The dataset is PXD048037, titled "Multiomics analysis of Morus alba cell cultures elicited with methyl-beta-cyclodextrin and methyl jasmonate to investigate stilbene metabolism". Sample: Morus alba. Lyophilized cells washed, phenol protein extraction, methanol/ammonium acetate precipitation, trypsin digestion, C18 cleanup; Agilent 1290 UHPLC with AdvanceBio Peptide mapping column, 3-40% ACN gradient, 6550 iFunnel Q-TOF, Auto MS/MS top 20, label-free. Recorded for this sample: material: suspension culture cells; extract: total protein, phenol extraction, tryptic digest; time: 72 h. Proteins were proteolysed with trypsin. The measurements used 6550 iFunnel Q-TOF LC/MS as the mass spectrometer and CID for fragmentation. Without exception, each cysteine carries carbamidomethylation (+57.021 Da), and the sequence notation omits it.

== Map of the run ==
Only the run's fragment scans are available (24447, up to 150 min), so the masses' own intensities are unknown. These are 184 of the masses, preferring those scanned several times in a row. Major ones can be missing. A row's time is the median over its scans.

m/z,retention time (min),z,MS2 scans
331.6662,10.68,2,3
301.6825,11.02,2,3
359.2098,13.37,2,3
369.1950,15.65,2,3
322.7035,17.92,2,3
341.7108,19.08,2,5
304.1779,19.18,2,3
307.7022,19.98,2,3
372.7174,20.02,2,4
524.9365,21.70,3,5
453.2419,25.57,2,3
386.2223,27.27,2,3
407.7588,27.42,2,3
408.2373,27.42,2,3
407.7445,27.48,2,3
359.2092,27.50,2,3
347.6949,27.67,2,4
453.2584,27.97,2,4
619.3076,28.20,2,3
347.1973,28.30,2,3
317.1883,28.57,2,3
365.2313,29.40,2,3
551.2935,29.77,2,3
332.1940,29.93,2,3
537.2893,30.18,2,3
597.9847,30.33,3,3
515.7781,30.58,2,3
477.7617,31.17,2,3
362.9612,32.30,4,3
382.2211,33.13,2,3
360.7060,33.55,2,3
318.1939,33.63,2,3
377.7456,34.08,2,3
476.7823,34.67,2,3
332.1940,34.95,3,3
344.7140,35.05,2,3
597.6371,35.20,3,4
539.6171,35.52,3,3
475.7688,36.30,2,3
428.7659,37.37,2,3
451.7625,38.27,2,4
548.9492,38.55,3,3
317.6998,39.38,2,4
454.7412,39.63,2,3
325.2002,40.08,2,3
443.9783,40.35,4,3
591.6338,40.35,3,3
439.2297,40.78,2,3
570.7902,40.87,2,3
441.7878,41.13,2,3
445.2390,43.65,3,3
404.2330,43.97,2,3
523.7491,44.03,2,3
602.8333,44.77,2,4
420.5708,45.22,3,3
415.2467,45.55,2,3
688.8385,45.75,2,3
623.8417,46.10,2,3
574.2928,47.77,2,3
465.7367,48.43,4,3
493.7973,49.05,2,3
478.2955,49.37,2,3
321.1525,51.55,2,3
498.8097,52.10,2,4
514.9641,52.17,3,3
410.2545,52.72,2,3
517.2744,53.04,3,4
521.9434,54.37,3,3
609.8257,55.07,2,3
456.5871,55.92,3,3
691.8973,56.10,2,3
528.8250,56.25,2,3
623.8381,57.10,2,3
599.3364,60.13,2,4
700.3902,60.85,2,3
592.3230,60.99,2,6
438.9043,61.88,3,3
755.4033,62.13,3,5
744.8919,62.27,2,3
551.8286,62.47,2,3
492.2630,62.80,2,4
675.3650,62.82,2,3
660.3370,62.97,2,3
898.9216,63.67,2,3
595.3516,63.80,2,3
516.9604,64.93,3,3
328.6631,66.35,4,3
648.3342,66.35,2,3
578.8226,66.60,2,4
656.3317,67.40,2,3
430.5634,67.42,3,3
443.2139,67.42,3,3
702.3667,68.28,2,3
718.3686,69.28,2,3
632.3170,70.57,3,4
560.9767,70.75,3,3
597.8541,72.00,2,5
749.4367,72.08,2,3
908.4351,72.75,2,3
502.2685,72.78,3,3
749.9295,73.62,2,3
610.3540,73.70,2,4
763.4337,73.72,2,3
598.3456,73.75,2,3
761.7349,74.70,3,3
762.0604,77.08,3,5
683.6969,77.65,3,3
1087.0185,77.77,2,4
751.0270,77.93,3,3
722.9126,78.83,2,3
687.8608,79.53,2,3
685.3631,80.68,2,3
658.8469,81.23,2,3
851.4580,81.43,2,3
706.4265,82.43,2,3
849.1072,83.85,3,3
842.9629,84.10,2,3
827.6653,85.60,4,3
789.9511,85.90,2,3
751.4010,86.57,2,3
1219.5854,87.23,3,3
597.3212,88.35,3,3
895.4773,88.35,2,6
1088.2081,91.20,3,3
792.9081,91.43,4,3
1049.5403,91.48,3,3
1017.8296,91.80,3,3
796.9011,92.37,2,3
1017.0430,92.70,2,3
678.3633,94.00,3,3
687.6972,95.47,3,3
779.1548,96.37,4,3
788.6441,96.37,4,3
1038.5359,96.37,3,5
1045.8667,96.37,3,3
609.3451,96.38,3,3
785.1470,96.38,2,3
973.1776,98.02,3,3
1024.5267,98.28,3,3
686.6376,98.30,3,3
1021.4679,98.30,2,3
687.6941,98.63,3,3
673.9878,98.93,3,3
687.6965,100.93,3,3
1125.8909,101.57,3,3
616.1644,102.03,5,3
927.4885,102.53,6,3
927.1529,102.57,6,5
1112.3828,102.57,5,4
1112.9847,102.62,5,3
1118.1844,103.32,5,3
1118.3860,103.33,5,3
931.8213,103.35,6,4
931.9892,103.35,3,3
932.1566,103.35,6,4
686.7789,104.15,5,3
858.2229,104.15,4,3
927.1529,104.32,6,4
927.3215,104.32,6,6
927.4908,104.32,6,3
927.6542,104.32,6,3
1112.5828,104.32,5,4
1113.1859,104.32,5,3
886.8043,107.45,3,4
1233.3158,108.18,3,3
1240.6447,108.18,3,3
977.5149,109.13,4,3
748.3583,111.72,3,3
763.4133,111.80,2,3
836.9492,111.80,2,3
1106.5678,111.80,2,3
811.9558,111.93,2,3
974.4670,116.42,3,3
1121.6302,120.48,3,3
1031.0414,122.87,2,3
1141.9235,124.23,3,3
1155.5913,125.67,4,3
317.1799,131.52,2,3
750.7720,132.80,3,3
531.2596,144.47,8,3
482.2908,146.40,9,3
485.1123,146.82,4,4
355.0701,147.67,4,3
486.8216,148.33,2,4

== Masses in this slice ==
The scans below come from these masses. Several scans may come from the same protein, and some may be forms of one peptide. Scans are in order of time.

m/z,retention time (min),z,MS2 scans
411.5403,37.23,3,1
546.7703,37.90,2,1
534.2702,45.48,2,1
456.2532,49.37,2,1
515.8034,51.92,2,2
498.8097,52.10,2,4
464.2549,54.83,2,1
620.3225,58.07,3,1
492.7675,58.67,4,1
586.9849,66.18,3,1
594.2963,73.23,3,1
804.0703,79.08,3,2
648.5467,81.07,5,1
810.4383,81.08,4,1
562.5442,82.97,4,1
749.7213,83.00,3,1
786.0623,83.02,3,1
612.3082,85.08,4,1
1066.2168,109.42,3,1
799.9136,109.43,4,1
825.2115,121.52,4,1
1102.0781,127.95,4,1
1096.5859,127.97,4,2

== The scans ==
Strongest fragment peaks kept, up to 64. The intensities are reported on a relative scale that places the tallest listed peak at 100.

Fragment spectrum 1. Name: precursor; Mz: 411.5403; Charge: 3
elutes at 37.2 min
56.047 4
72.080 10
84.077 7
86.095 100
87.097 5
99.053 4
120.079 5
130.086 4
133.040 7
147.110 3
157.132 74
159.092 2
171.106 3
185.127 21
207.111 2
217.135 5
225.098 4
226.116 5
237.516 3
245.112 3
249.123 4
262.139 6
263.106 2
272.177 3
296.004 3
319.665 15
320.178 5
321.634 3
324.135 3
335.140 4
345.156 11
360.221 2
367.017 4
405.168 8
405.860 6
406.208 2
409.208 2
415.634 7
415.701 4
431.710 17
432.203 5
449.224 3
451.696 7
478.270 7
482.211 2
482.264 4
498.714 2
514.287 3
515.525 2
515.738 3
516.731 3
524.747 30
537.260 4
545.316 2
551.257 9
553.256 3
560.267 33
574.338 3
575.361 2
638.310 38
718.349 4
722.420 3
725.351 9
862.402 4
Possible peptides:
1. LAWHSAGTFDK [0.99]
From: L-ascorbate peroxidase (APX, A0A2P1EDR3, Morus alba)
Labelled peaks:
- imm. L/I, 86.10
- imm. F, 120.08
- y1-NH3, 130.09
- a2, 157.13
- imm. W, 159.09
- b2, 185.13
- int HS, 225.10
- y2-NH3, 245.11
- int TF, 249.12
- y2, 262.14
- y6++, 319.67
- p-NH3+++, 405.86
- y3, 409.21
- y8++, 431.71
- int AWHS, 482.21
- y9-H2O++, 515.74
- y9++, 524.75
- y10-H2O++, 551.26
- y10++, 560.27
- y6, 638.31
- y7, 725.35
- y8, 862.40

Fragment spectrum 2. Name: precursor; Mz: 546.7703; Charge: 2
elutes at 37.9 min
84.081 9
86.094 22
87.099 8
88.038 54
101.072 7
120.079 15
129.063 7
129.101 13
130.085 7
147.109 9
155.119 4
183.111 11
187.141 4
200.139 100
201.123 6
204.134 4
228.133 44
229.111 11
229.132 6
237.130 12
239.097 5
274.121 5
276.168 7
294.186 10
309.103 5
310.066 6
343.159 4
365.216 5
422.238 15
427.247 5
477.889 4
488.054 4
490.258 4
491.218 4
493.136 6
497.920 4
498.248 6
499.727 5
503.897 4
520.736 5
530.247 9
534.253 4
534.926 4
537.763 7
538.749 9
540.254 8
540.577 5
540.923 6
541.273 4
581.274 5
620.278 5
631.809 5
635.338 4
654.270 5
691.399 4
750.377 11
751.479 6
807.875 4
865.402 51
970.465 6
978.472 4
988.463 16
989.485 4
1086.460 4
Possible peptides:
1. NLDDNVGAFK [0.99]
From: Putative aldo-keto reductase 1 (L484_024588, W9RQW4, Morus notabilis)
Labelled peaks:
- imm. K-NH3, 84.08
- imm. L/I, 86.09
- imm. D, 88.04
- imm. F, 120.08
- y1-H2O, 129.10
- y1-NH3, 130.09
- y1, 147.11
- a2, 200.14
- b2, 228.13
- y2-H2O, 276.17
- b3, 343.16
- y3, 365.22
- y4, 422.24
- p-H2O++, 537.76
- y6, 635.34
- b6-NH3, 654.27
- y7, 750.38
- y8, 865.40
- y9, 978.47

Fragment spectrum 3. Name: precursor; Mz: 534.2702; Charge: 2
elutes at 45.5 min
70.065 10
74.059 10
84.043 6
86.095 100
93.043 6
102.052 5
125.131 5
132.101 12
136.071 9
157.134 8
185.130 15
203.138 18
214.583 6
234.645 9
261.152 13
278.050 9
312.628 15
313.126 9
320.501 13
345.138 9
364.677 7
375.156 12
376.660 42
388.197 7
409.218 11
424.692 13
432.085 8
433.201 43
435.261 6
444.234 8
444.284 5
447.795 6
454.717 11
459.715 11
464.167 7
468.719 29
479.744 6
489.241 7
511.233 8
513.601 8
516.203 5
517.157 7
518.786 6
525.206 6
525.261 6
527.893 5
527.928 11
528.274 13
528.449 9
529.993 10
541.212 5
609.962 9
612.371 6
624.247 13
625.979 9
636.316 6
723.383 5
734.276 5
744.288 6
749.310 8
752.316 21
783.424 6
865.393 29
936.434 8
Possible peptides:
1. HGCTPAQLAL [0.95]
From: Putative aldo-keto reductase 1 (L484_024588, W9RQW4, Morus notabilis)
Labelled peaks:
- imm. P, 70.07
- imm. T, 74.06
- imm. Q-NH3, 84.04
- imm. L/I, 86.10
- y1, 132.10
- y2, 203.14
- b6++, 312.63
- b7++, 376.66
- b8-NH3++, 424.69
- b8++, 433.20
- y4, 444.28
- b9-H2O++, 459.72
- b9++, 468.72
- p-H2O++, 525.26
- y6, 612.37
- b6, 624.25
- b7, 752.32
- b8, 865.39
- b9, 936.43

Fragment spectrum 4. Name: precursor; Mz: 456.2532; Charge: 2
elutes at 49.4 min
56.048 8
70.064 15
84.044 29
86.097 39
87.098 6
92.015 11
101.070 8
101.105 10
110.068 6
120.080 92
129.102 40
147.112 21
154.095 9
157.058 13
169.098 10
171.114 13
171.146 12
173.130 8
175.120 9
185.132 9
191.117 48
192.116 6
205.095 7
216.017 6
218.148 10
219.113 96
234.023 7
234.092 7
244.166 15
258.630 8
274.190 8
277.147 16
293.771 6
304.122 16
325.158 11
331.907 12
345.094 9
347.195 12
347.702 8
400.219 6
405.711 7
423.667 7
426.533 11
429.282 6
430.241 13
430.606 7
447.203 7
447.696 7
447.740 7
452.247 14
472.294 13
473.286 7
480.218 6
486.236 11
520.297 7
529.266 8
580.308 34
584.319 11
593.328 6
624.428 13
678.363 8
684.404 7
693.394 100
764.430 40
Possible peptides:
1. FAIQSFAK [0.99]
From: Mitochondrial pyruvate carrier (L484_012453, W9R8X9, Morus notabilis)
Labelled peaks:
- imm. Q-NH3, 84.04
- imm. L/I, 86.10
- imm. L/I M+1, 87.10
- imm. Q, 101.07
- imm. K, 101.11
- imm. F, 120.08
- y1-H2O, 129.10
- y1, 147.11
- a2, 191.12
- y2, 218.15
- b2, 219.11
- y6++, 347.20
- int AIQS, 400.22
- p-NH3++, 447.74
- y4, 452.25
- y5, 580.31
- y6, 693.39
- y7, 764.43

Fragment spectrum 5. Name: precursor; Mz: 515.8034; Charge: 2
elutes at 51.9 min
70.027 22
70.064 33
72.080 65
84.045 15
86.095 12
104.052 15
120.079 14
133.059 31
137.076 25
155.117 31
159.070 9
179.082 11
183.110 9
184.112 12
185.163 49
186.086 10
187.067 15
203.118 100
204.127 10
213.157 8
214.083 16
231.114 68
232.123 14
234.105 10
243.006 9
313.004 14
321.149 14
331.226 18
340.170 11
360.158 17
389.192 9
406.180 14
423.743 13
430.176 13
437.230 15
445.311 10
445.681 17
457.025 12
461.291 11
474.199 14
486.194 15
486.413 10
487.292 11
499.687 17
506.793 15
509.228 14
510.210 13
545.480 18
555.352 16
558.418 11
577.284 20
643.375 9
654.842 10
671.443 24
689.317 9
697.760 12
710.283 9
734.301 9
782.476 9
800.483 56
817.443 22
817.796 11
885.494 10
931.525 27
Possible peptides:
1. VMENILIAK [0.98]
From: DNA-directed RNA polymerases I and III subunit RPAC1 (L484_023715, W9QYH6, Morus notabilis)
Labelled peaks:
- imm. V, 72.08
- imm. E-H2O, 84.05
- imm. L/I, 86.10
- imm. M, 104.05
- a2, 203.12
- b2, 231.11
- b3, 360.16
- b4, 474.20
- p-H2O++, 506.79
- y6, 671.44
- y7-H2O, 782.48
- y7, 800.48
- y8, 931.53

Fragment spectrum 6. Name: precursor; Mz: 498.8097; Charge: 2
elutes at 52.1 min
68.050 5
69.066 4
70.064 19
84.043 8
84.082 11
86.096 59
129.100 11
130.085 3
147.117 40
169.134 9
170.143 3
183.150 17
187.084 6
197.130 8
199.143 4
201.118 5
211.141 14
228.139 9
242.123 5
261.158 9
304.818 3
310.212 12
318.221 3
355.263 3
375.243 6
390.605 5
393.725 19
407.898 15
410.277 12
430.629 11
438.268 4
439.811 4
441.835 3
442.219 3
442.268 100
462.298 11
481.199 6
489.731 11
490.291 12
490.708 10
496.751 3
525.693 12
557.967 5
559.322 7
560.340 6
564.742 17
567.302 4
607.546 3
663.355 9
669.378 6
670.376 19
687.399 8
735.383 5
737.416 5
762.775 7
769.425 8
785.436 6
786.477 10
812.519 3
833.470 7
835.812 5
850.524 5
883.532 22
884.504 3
Possible peptides:
1. IPVQIEGLK [0.95]
From: Putative LRR receptor-like serine/threonine-protein kinase (L484_023079, W9RUF7, Morus notabilis)
Labelled peaks:
- imm. P, 70.06
- imm. E-H2O, 84.04
- imm. L/I, 86.10
- y1-H2O, 129.10
- y1-NH3, 130.09
- a2, 183.15
- b2, 211.14
- b3, 310.21
- a4, 410.28
- b4, 438.27
- y8++, 442.27
- p-NH3++, 490.29
- y6-NH3, 670.38
- y6, 687.40
- b7, 737.42
- y7, 786.48
- b8-NH3, 833.47
- y8, 883.53

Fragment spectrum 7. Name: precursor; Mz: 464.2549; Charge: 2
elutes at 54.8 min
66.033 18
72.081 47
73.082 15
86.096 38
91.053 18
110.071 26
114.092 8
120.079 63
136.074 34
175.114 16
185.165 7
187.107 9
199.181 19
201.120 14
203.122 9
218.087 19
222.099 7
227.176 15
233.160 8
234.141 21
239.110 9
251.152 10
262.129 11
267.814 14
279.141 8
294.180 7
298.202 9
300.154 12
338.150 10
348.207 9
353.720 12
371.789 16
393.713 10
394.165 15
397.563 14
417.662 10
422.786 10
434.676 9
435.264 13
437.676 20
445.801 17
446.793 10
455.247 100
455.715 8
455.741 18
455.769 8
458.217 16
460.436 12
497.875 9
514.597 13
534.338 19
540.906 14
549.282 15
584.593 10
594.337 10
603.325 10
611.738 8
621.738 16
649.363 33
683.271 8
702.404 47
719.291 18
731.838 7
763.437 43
Possible peptides:
1. (fo)-IHDVFIR [0.40]
From: Putative aldo-keto reductase 1 (L484_024588, W9RQW4, Morus notabilis), if the peptide is right
Labelled peaks:
- imm. V, 72.08
- imm. L/I, 86.10
- imm. H, 110.07
- a1, 114.09
- imm. F, 120.08
- y1, 175.11
- a2, 251.15
- b2, 279.14
- y6++, 393.71
- b3, 394.17
- y3, 435.26
- p-H2O++, 455.25
- p-NH3++, 455.74
- y4, 534.34
- y5, 649.36

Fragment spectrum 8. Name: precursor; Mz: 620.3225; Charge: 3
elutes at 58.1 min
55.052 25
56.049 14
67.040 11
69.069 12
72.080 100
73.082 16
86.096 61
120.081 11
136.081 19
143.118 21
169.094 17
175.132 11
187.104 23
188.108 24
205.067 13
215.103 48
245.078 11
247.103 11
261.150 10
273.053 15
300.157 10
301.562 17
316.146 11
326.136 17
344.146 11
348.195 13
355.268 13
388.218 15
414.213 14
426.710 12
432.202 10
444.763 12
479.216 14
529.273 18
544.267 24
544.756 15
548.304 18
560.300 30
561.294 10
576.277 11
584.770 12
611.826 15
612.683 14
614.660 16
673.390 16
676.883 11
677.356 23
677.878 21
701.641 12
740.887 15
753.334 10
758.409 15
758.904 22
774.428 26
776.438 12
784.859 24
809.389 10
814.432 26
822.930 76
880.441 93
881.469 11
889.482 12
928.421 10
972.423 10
Possible peptides:
1. VDEYITHNLTLGEINK [0.99]
From: S-(hydroxymethyl)glutathione dehydrogenase (L484_015899, W9QX22, Morus notabilis)
Labelled peaks:
- imm. V, 72.08
- imm. L/I, 86.10
- a2, 187.10
- b2, 215.10
- int DE, 245.08
- int LGE, 300.16
- a3, 316.15
- b3-H2O, 326.14
- b3, 344.15
- y5, 560.30
- y10-NH3++, 561.29
- y11-NH3++, 611.83
- y6, 673.39
- y12++, 676.88
- y13++, 758.41
- y7, 774.43
- y14-NH3++, 814.43
- y14++, 822.93
- y15++, 880.44
- b8, 972.42

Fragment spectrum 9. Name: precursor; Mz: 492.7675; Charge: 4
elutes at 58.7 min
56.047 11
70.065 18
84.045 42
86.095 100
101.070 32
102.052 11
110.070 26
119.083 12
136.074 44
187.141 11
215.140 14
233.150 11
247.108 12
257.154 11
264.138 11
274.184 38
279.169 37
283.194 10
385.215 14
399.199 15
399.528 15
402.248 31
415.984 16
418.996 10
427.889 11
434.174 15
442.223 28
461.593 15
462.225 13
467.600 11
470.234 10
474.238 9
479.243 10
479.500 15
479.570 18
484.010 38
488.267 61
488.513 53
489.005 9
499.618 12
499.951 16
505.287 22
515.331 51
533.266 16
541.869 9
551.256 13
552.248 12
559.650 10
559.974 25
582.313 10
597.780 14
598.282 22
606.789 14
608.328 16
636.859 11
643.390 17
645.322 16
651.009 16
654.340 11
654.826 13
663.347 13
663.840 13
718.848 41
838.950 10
Possible peptides:
1. QYYLQHIHELQLQVR [0.99]
From: 26S protease regulatory subunit 8-A-like protein (L484_025637, W9RJE4, Morus notabilis)
Labelled peaks:
- imm. E-H2O, 84.05
- imm. L/I, 86.10
- a1, 101.07
- imm. H, 110.07
- imm. Y, 136.07
- a2, 264.14
- y2, 274.18
- y3-NH3, 385.22
- y3, 402.25
- y11+++, 467.60
- p-H2O++++, 488.27
- p-NH3++++, 488.51
- y12+++, 505.29
- y4, 515.33
- b8-H2O++, 533.27
- b4-NH3, 551.26
- y13+++, 559.65
- b9-H2O++, 597.78
- b9-NH3++, 598.28
- b9++, 606.79
- y10++, 636.86
- y5, 643.39
- b10-H2O++, 654.34
- b10-NH3++, 654.83
- b10++, 663.35
- b11-NH3++, 718.85
- y13++, 838.95

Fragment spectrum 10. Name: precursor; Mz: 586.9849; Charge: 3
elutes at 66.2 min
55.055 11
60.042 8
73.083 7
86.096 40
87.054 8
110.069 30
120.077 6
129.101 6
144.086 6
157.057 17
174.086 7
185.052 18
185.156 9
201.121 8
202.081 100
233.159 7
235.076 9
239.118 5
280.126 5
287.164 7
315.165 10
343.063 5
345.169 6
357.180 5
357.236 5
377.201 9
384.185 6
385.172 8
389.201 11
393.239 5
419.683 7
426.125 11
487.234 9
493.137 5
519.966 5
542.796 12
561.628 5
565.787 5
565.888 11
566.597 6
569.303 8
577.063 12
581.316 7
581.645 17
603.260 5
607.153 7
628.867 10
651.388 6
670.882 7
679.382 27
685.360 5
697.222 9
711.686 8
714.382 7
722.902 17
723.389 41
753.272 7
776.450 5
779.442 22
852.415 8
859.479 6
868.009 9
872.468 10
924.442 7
Possible peptides:
1. SNLSTGNLIHASYLLR [0.90]
From: 4-hydroxyphenylpyruvate dioxygenase (L484_020945, W9QP32, Morus notabilis)
Labelled peaks:
- imm. L/I, 86.10
- imm. N, 87.05
- imm. H, 110.07
- a2, 174.09
- b2, 202.08
- b3, 315.17
- b4-H2O, 384.19
- b4-NH3, 385.17
- y14+++, 519.97
- p-NH3+++, 581.32
- y11++, 628.87
- y5, 651.39
- y12-NH3++, 670.88
- y12++, 679.38
- y13-NH3++, 714.38
- y13++, 722.90
- y14++, 779.44
- y7, 859.48

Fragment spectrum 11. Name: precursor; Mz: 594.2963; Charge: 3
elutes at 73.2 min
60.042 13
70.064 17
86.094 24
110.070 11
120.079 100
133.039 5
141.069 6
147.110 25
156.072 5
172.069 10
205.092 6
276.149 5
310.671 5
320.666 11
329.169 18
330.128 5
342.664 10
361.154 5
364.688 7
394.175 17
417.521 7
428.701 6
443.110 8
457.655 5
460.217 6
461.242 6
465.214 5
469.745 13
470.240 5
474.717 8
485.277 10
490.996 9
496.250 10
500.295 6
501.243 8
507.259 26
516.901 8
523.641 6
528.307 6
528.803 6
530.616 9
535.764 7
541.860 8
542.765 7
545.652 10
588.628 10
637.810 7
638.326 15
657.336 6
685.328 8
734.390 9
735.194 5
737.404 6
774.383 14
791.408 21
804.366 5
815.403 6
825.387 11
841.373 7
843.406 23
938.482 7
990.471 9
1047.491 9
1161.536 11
Possible peptides:
1. ALHDTFSAFGNILSCK [0.99]
From: Polyadenylate-binding protein (L484_027495, W9RY32, Morus notabilis)
Labelled peaks:
- imm. L/I, 86.09
- imm. H, 110.07
- imm. F, 120.08
- y1, 147.11
- y5++, 310.67
- int LSC, 361.15
- y3, 394.18
- y8++, 469.75
- y9-H2O++, 496.25
- y4, 507.26
- p-NH3+++, 588.63
- b12++, 637.81
- a6, 657.34
- b6, 685.33
- y6, 734.39
- y7-NH3, 774.38
- y7, 791.41
- a8, 815.40
- b8-H2O, 825.39
- b8, 843.41
- y8, 938.48
- b9, 990.47
- b10, 1047.49
- b11, 1161.54

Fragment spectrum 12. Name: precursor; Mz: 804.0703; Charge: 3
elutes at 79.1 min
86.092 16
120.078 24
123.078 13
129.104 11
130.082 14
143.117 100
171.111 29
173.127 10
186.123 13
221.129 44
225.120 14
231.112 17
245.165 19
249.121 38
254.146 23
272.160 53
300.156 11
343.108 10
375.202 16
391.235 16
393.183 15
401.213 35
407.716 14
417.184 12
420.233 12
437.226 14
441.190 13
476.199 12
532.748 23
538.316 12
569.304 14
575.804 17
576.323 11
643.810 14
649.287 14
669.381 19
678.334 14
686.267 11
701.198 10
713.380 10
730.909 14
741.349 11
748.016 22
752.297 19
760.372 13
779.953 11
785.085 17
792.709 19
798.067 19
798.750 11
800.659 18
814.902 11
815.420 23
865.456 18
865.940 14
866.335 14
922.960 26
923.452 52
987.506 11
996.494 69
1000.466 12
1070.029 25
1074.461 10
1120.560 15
Possible peptides:
1. GITFFDTSDIYGPHTNEVLVGK [0.90]
From: Putative aldo-keto reductase 1 (L484_024588, W9RQW4, Morus notabilis)
Labelled peaks:
- imm. F, 120.08
- y1-H2O, 129.10
- a2, 143.12
- b2, 171.11
- y2-H2O, 186.12
- b3-H2O, 254.15
- b3, 272.16
- b4-H2O, 401.21
- y11++, 575.80
- p-H2O+++, 798.07
- y15++, 814.90
- y16++, 865.46
- y17++, 922.96
- y18-H2O++, 987.51
- y18++, 996.49
- y19++, 1070.03
- y20++, 1120.56

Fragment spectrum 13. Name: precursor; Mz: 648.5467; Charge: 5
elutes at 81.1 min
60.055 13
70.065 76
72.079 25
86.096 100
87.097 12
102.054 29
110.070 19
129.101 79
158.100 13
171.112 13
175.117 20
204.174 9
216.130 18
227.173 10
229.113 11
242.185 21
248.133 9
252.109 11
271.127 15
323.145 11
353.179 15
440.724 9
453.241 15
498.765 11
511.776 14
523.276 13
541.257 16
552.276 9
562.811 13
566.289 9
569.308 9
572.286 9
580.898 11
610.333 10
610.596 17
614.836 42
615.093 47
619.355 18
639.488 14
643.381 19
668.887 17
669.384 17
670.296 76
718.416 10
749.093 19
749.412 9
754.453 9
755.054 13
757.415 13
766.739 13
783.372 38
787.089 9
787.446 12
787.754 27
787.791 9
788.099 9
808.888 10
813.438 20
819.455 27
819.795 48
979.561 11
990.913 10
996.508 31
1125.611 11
Possible peptides:
1. HNAAFELPDASKPPGTVAIVLKPGYVLYDR [0.90]
From: Mitochondrial pyruvate carrier (L484_012453, W9R8X9, Morus notabilis)
Labelled peaks:
- imm. P, 70.07
- imm. V, 72.08
- imm. L/I, 86.10
- imm. E, 102.05
- imm. H, 110.07
- y1, 175.12
- b2, 252.11
- b5++, 271.13
- b3, 323.15
- int PPGT, 353.18
- b8++, 440.72
- b5, 541.26
- y4, 566.29
- b6, 670.30
- y12++, 718.42
- b7, 783.37
- b16-NH3++, 808.89
- y23+++, 819.46
- y23+++ M+1, 819.80
- y18++, 979.56

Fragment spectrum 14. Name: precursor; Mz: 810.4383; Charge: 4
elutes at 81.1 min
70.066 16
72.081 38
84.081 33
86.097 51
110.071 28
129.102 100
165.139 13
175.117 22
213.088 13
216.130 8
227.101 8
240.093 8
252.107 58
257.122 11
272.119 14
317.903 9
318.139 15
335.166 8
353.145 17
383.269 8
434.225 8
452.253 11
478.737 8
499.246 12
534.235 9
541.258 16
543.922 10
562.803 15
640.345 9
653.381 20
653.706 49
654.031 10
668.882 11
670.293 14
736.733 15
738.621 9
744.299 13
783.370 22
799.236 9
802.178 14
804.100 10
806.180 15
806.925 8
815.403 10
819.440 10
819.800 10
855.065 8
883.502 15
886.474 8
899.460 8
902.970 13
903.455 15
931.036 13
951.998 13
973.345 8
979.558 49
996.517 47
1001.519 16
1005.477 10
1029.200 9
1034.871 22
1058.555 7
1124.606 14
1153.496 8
The same neutral mass as scan 13, in a different charge state and at about the same time. Recurring here: scan 13's b2, b5, b6, b7, y1 and y18++.
Possible peptides:
1. HNAAFELPDASKPPGTVAIVLKPGYVLYDR [0.60]
From: Mitochondrial pyruvate carrier (L484_012453, W9R8X9, Morus notabilis), if the peptide is right
Labelled peaks:
- imm. P, 70.07
- imm. V, 72.08
- imm. K-NH3, 84.08
- imm. L/I, 86.10
- imm. H, 110.07
- y1, 175.12
- b2, 252.11
- int NAA, 257.12
- y7-H2O++, 434.23
- int PPGTV, 452.25
- b5, 541.26
- y18+++, 653.38
- b6, 670.29
- b7, 783.37
- p-NH3++++, 806.18
- y17++, 931.04
- y18++, 979.56

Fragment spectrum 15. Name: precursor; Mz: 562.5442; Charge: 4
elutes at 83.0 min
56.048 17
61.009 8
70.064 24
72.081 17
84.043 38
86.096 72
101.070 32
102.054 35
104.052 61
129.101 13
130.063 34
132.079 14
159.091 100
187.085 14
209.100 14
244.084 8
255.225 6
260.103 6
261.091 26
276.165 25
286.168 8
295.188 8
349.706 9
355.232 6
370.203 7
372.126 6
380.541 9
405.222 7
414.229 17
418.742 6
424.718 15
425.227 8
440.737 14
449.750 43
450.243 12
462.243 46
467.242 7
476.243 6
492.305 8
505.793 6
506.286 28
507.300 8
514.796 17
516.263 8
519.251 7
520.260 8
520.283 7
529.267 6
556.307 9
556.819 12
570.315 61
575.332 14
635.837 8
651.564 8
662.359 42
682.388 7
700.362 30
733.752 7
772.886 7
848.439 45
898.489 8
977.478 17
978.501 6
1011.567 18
Possible peptides:
1. AHAVHPITALQMEWSLWTR [0.99]
From: Putative aldo-keto reductase 1 (L484_024588, W9RQW4, Morus notabilis)
Labelled peaks:
- imm. P, 70.06
- imm. V, 72.08
- imm. E-H2O, 84.04
- imm. L/I, 86.10
- imm. Q, 101.07
- imm. E, 102.05
- imm. M, 104.05
- imm. W, 159.09
- b2, 209.10
- int QM, 260.10
- int ME, 261.09
- y2, 276.17
- b11+++, 380.54
- b8-H2O++, 405.22
- b8++, 414.23
- y6++, 424.72
- b9-H2O++, 440.74
- b9++, 449.75
- y3, 462.24
- b13+++, 467.24
- b10++, 506.29
- b5, 516.26
- b14+++, 529.27
- b11++, 570.32
- y4, 575.33
- b12++, 635.84
- y5, 662.36
- b13++, 700.36
- y6, 848.44
- b9, 898.49
- y7, 977.48
- b10, 1011.57

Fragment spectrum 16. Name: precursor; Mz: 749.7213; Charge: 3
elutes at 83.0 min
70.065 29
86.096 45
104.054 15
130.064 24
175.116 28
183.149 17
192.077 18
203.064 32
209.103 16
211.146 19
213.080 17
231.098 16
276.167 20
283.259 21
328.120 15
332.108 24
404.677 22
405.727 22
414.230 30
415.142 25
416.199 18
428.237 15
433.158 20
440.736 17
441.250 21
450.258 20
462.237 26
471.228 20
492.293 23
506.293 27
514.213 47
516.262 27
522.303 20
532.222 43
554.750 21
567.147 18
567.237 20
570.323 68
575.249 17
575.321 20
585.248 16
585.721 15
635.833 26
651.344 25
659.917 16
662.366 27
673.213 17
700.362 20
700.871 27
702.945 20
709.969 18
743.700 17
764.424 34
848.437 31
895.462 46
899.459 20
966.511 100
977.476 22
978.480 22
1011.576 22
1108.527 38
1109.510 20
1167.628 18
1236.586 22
Same neutral mass as scan 15, in a different charge state and at about the same time. Shared peaks include that scan's b12++, b13++, y2, y3, y4, y5, y6 and y7.
Possible peptides:
1. AHAVHPITALQMEWSLWTR [0.99]
From: Putative aldo-keto reductase 1 (L484_024588, W9RQW4, Morus notabilis)
Labelled peaks:
- imm. P, 70.07
- imm. L/I, 86.10
- imm. M, 104.05
- y1, 175.12
- b2, 209.10
- y2, 276.17
- b8++, 414.23
- b9-H2O++, 440.74
- y3, 462.24
- b10++, 506.29
- b5, 516.26
- b11++, 570.32
- y4, 575.32
- b12++, 635.83
- y5, 662.37
- b13++, 700.36
- y6, 848.44
- y7, 977.48
- y7 M+1, 978.48
- b10, 1011.58
- y8, 1108.53
- y9, 1236.59

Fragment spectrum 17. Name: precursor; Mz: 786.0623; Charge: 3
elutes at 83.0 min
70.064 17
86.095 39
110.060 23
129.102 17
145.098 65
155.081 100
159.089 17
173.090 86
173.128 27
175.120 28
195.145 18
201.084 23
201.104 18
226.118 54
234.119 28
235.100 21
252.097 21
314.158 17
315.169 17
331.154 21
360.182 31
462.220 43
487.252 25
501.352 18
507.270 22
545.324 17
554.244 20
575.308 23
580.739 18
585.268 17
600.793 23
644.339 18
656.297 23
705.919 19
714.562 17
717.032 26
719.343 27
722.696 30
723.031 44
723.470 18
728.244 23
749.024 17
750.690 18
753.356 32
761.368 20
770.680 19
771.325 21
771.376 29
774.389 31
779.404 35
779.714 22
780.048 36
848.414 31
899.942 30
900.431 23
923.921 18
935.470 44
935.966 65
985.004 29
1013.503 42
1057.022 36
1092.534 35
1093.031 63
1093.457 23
Possible peptides:
1. ATASGVATRPTSGGFFSWLTGER [0.99]
From: Complex III subunit II (L484_026297, W9RH22, Morus notabilis)
Labelled peaks:
- imm. P, 70.06
- imm. L/I, 86.10
- a2, 145.10
- b2-H2O, 155.08
- imm. W, 159.09
- b2, 173.09
- y1, 175.12
- b3-H2O, 226.12
- b4, 331.15
- y4, 462.22
- b6, 487.25
- b11++, 507.27
- y5, 575.31
- y14++, 771.38
- p-H2O+++, 780.05
- y7, 848.41
- y16++, 899.94
- y17++, 935.47
- y17++ M+1, 935.97
- y18++, 985.00
- y19++, 1013.50
- y20++, 1057.02
- y21++, 1092.53
- y21++ M+1, 1093.03

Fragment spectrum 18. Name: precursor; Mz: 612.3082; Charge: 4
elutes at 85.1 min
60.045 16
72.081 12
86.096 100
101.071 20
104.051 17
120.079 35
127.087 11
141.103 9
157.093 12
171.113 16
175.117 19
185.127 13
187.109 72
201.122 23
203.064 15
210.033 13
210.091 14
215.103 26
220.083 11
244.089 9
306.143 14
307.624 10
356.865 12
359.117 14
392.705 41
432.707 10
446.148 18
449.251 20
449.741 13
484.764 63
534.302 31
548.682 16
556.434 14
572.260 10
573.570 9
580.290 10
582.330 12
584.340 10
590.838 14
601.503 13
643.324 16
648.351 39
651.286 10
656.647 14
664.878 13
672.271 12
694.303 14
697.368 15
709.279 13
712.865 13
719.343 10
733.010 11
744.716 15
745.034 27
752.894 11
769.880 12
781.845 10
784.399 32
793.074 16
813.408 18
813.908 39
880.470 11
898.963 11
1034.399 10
Possible peptides:
1. DVFGTMGLSDQDIVALSGGHTLGR [0.90]
From: L-ascorbate peroxidase (APX, A0A2P1EDR3, Morus alba)
Labelled peaks:
- imm. S, 60.05
- imm. V, 72.08
- imm. L/I, 86.10
- imm. Q, 101.07
- imm. M, 104.05
- imm. F, 120.08
- int GL, 171.11
- y1, 175.12
- int AL, 185.13
- a2, 187.11
- int LS, 201.12
- int SD, 203.06
- b2, 215.10
- int DQ, 244.09
- int FGT, 306.14
- int DQD, 359.12
- y8++, 392.71
- int SDQD, 446.15
- y9++, 449.25
- y10++, 484.76
- y11++, 534.30
- y12-NH3++, 582.33
- y12++, 590.84
- y13++, 648.35
- b6, 651.29
- y7, 697.37
- y22+++, 744.72
- y8, 784.40
- y16++, 813.41
- y9-NH3, 880.47

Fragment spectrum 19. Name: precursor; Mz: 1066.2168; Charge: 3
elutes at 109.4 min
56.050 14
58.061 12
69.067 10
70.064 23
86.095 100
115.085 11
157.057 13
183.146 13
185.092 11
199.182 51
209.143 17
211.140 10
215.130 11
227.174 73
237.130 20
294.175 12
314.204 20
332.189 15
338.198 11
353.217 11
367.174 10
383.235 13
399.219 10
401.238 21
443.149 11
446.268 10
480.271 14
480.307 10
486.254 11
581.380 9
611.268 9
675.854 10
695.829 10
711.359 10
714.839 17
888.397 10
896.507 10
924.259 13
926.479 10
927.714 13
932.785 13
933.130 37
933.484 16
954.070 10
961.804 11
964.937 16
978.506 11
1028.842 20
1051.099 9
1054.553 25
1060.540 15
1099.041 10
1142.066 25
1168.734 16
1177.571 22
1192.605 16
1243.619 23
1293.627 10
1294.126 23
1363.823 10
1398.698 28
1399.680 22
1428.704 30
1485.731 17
Possible peptides:
1. IISSPLTMASFGDVLHVPSYESVSSLFNAK [0.90]
From: Complex III subunit II (L484_026297, W9RH22, Morus notabilis)
Labelled peaks:
- imm. P, 70.06
- imm. L/I, 86.10
- int SP, 185.09
- a2, 199.18
- b2, 227.17
- b3, 314.20
- y3, 332.19
- b4-H2O, 383.24
- b4, 401.24
- b9-H2O, 896.51
- b18++, 933.48
- y27+++, 961.80
- p-NH3+++, 1060.54
- y21++, 1142.07
- y22++, 1177.57
- y24++, 1293.63
- b25-H2O++, 1294.13
- y26++, 1398.70
- y13, 1428.70
- y28++, 1485.73

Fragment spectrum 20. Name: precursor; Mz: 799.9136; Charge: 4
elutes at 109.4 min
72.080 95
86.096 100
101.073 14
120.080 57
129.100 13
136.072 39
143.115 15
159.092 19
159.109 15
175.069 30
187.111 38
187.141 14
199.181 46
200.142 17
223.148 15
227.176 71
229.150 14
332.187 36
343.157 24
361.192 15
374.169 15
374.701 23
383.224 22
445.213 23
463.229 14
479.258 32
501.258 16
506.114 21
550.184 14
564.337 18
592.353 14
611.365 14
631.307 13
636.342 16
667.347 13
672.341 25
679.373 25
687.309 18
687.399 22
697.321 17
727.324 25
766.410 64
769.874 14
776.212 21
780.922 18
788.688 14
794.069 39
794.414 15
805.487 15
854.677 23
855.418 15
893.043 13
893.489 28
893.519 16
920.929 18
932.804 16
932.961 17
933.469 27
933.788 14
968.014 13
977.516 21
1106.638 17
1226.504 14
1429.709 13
Possible peptides:
1. IISSPLTMASFGDVLHVPSYESVSSLFNAK [0.90]
From: Complex III subunit II (L484_026297, W9RH22, Morus notabilis)
Labelled peaks:
- imm. V, 72.08
- imm. L/I, 86.10
- imm. F, 120.08
- int SS, 175.07
- a2, 199.18
- b2, 227.18
- y3, 332.19
- y7-H2O++, 374.70
- b4-H2O, 383.22
- y4, 479.26
- y5, 592.35
- b6, 611.37
- y6, 679.37
- y7, 766.41
- y26+++, 932.80
- b19-H2O++, 968.01

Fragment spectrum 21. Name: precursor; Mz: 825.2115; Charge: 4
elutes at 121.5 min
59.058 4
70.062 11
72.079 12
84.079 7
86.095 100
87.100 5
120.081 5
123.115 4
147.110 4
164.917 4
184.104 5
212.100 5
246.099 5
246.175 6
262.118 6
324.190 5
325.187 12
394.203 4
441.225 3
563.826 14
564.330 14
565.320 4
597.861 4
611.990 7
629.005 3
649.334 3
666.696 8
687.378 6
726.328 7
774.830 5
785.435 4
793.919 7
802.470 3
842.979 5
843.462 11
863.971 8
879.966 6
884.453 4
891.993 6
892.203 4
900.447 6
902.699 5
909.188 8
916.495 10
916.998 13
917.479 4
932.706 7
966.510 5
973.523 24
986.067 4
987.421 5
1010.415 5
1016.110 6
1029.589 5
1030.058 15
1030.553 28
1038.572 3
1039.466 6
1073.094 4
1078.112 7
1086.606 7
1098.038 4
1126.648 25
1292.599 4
Possible peptides:
1. LPLNHEILYHLQNVFNLLPNLNISELVK [0.60]
From: Putative 26S proteasome non-ATPase regulatory subunit 7 (L484_026375, W9R630, Morus notabilis), if the peptide is right
Labelled peaks:
- imm. V, 72.08
- imm. L/I, 86.10
- imm. L/I M+1, 87.10
- imm. F, 120.08
- int FN, 262.12
- int PLN, 325.19
- y10++, 563.83
- y10++ M+1, 564.33
- y7-NH3, 785.44
- y7, 802.47
- b15++, 916.50
- b15++ M+1, 917.00
- b16++, 973.52
- y9, 1029.59
- b17++, 1030.06
- b17++ M+1, 1030.55
- b18++, 1086.61
- y10, 1126.65

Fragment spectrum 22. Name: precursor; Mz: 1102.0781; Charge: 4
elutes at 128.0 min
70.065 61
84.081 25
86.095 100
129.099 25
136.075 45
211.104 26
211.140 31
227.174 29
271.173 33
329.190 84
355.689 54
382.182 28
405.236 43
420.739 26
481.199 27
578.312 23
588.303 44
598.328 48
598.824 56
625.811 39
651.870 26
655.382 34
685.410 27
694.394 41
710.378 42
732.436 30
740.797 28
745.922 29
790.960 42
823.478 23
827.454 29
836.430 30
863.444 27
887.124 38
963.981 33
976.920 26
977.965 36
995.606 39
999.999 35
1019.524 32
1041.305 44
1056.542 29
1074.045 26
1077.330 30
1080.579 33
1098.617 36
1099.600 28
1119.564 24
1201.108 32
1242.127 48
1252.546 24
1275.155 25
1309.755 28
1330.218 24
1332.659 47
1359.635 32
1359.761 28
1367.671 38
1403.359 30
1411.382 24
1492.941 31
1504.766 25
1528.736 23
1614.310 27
Possible peptides:
1. LLEPIKEQFPIISYADFYQLAGVVAVEVTGGPEVPFHPGR, carrying a sodium ion in place of a proton (+21.982 Da) at an undetermined site [0.40]
From: L-ascorbate peroxidase (APX, A0A2P1EDR3, Morus alba), if the peptide is right
Labelled peaks:
- imm. P, 70.07
- imm. K-NH3, 84.08
- imm. L/I, 86.10
- imm. Y, 136.08
- b2, 227.17
- y3, 329.19
- y6++, 355.69
- int PFH, 382.18
- b10++, 598.33
- y12++, 625.81
- y6, 710.38
- b13-H2O++, 745.92
- b7, 823.48
- b14-H2O++, 827.45
- b9-H2O, 1080.58
- b9, 1098.62
- y22++, 1119.56
- y23++, 1201.11
- y13-NH3, 1332.66
- y26++, 1367.67

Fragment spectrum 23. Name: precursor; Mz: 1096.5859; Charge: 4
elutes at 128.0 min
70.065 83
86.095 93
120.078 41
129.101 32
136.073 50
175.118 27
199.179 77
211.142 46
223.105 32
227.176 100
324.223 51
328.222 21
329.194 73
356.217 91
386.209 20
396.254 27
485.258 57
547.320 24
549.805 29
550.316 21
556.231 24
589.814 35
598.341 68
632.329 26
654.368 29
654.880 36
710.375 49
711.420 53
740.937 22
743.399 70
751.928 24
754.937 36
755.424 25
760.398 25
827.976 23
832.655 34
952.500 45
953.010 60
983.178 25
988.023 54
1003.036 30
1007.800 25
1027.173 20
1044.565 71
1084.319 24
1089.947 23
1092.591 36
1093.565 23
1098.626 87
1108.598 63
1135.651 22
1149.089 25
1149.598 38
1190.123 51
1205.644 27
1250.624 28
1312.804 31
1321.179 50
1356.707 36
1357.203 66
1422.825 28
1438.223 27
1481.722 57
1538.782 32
Possible peptides:
1. LLEPIKEQFPIISYADFYQLAGVVAVEVTGGPEVPFHPGR [0.90]
From: L-ascorbate peroxidase (APX, A0A2P1EDR3, Morus alba)
Labelled peaks:
- imm. P, 70.07
- imm. L/I, 86.10
- imm. F, 120.08
- imm. Y, 136.07
- y1, 175.12
- a2, 199.18
- int PI, 211.14
- b2, 227.18
- a3, 328.22
- y3, 329.19
- b3, 356.22
- b9++, 549.81
- b10++, 598.34
- b11++, 654.88
- y6, 710.38
- b12++, 711.42
- b13++, 754.94
- y19++, 952.50
- y19++ M+1, 953.01
- y20++, 988.02
- b17++, 1003.04
- y21++, 1044.57
- b9, 1098.63
- y22++, 1108.60
- y11, 1149.60
- y23++, 1190.12
- y12, 1250.62
- y25++, 1321.18
- y26++, 1356.71
- y26++ M+1, 1357.20
- y27++, 1438.22
- y28++, 1481.72

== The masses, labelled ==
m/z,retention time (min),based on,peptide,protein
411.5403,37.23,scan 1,LAWHSAGTFDK,APX
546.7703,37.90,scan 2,NLDDNVGAFK,Putative aldo-keto reductase 1 (W9RQW4)
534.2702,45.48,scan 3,HGCTPAQLAL,Putative aldo-keto reductase 1 (W9RQW4)
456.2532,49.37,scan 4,FAIQSFAK,Mitochondrial pyruvate carrier (W9R8X9)
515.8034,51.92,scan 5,VMENILIAK,DNA-directed RNA polymerases I and III subunit RPAC1 (W9QYH6)
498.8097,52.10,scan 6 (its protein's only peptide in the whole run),IPVQIEGLK,Putative LRR receptor-like serine/threonine-protein kinase (W9RUF7) (rests on one peptide)
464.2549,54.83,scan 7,(fo)-IHDVFIR (only a guess),"Putative aldo-keto reductase 1 (W9RQW4), if the peptide is right"
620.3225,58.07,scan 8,VDEYITHNLTLGEINK,S-(hydroxymethyl)glutathione dehydrogenase (W9QX22)
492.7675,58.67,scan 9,QYYLQHIHELQLQVR,26S protease regulatory subunit 8-A-like protein (W9RJE4)
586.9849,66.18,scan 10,SNLSTGNLIHASYLLR,4-hydroxyphenylpyruvate dioxygenase (W9QP32)
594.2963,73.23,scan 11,ALHDTFSAFGNILSCK,Polyadenylate-binding protein (W9RY32)
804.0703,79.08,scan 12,GITFFDTSDIYGPHTNEVLVGK,Putative aldo-keto reductase 1 (W9RQW4)
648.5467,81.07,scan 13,HNAAFELPDASKPPGTVAIVLKPGYVLYDR,Mitochondrial pyruvate carrier (W9R8X9)
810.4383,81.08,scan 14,HNAAFELPDASKPPGTVAIVLKPGYVLYDR (uncertain),"Mitochondrial pyruvate carrier (W9R8X9), if the peptide is right"
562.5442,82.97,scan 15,AHAVHPITALQMEWSLWTR,Putative aldo-keto reductase 1 (W9RQW4)
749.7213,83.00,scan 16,AHAVHPITALQMEWSLWTR,Putative aldo-keto reductase 1 (W9RQW4)
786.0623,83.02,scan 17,ATASGVATRPTSGGFFSWLTGER,Complex III subunit II (W9RH22)
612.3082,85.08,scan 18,DVFGTMGLSDQDIVALSGGHTLGR,APX
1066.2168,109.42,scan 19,IISSPLTMASFGDVLHVPSYESVSSLFNAK,Complex III subunit II (W9RH22)
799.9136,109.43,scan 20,IISSPLTMASFGDVLHVPSYESVSSLFNAK,Complex III subunit II (W9RH22)
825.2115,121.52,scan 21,LPLNHEILYHLQNVFNLLPNLNISELVK (uncertain),"Putative 26S proteasome non-ATPase regulatory subunit 7 (W9R630), if the peptide is right"
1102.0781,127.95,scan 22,LLEPIKEQFPIISYADFYQLAGVVAVEVTGGPEVPFHPGR with a sodium ion in place of a proton (+21.982 Da) (unlocalised) (only a guess),"APX, if the peptide is right"
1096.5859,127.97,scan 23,LLEPIKEQFPIISYADFYQLAGVVAVEVTGGPEVPFHPGR,APX

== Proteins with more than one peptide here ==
- Scans 1, 18 and 23: 3 peptides of L-ascorbate peroxidase (APX, A0A2P1EDR3, Morus alba). These scans cover residues 39-49, 80-119 and 143-166 of its 249 residues. Scan 22 may belong here too.
- Scans 2, 3, 12, 15 and 16: 4 peptides of Putative aldo-keto reductase 1 (L484_024588, W9RQW4, Morus notabilis). These scans cover residues 54-75, 172-190, 261-270 and 291-300 of its 694 residues. Scan 7 may belong here too.
- Scans 4 and 13: 2 peptides of Mitochondrial pyruvate carrier (L484_012453, W9R8X9, Morus notabilis). These scans cover residues 274-281 and 355-384 of its 405 residues. Scan 14 may belong here too.
- Scans 17, 19 and 20: 2 peptides of Complex III subunit II (L484_026297, W9RH22, Morus notabilis). These scans cover residues 25-47 and 476-505 of its 505 residues.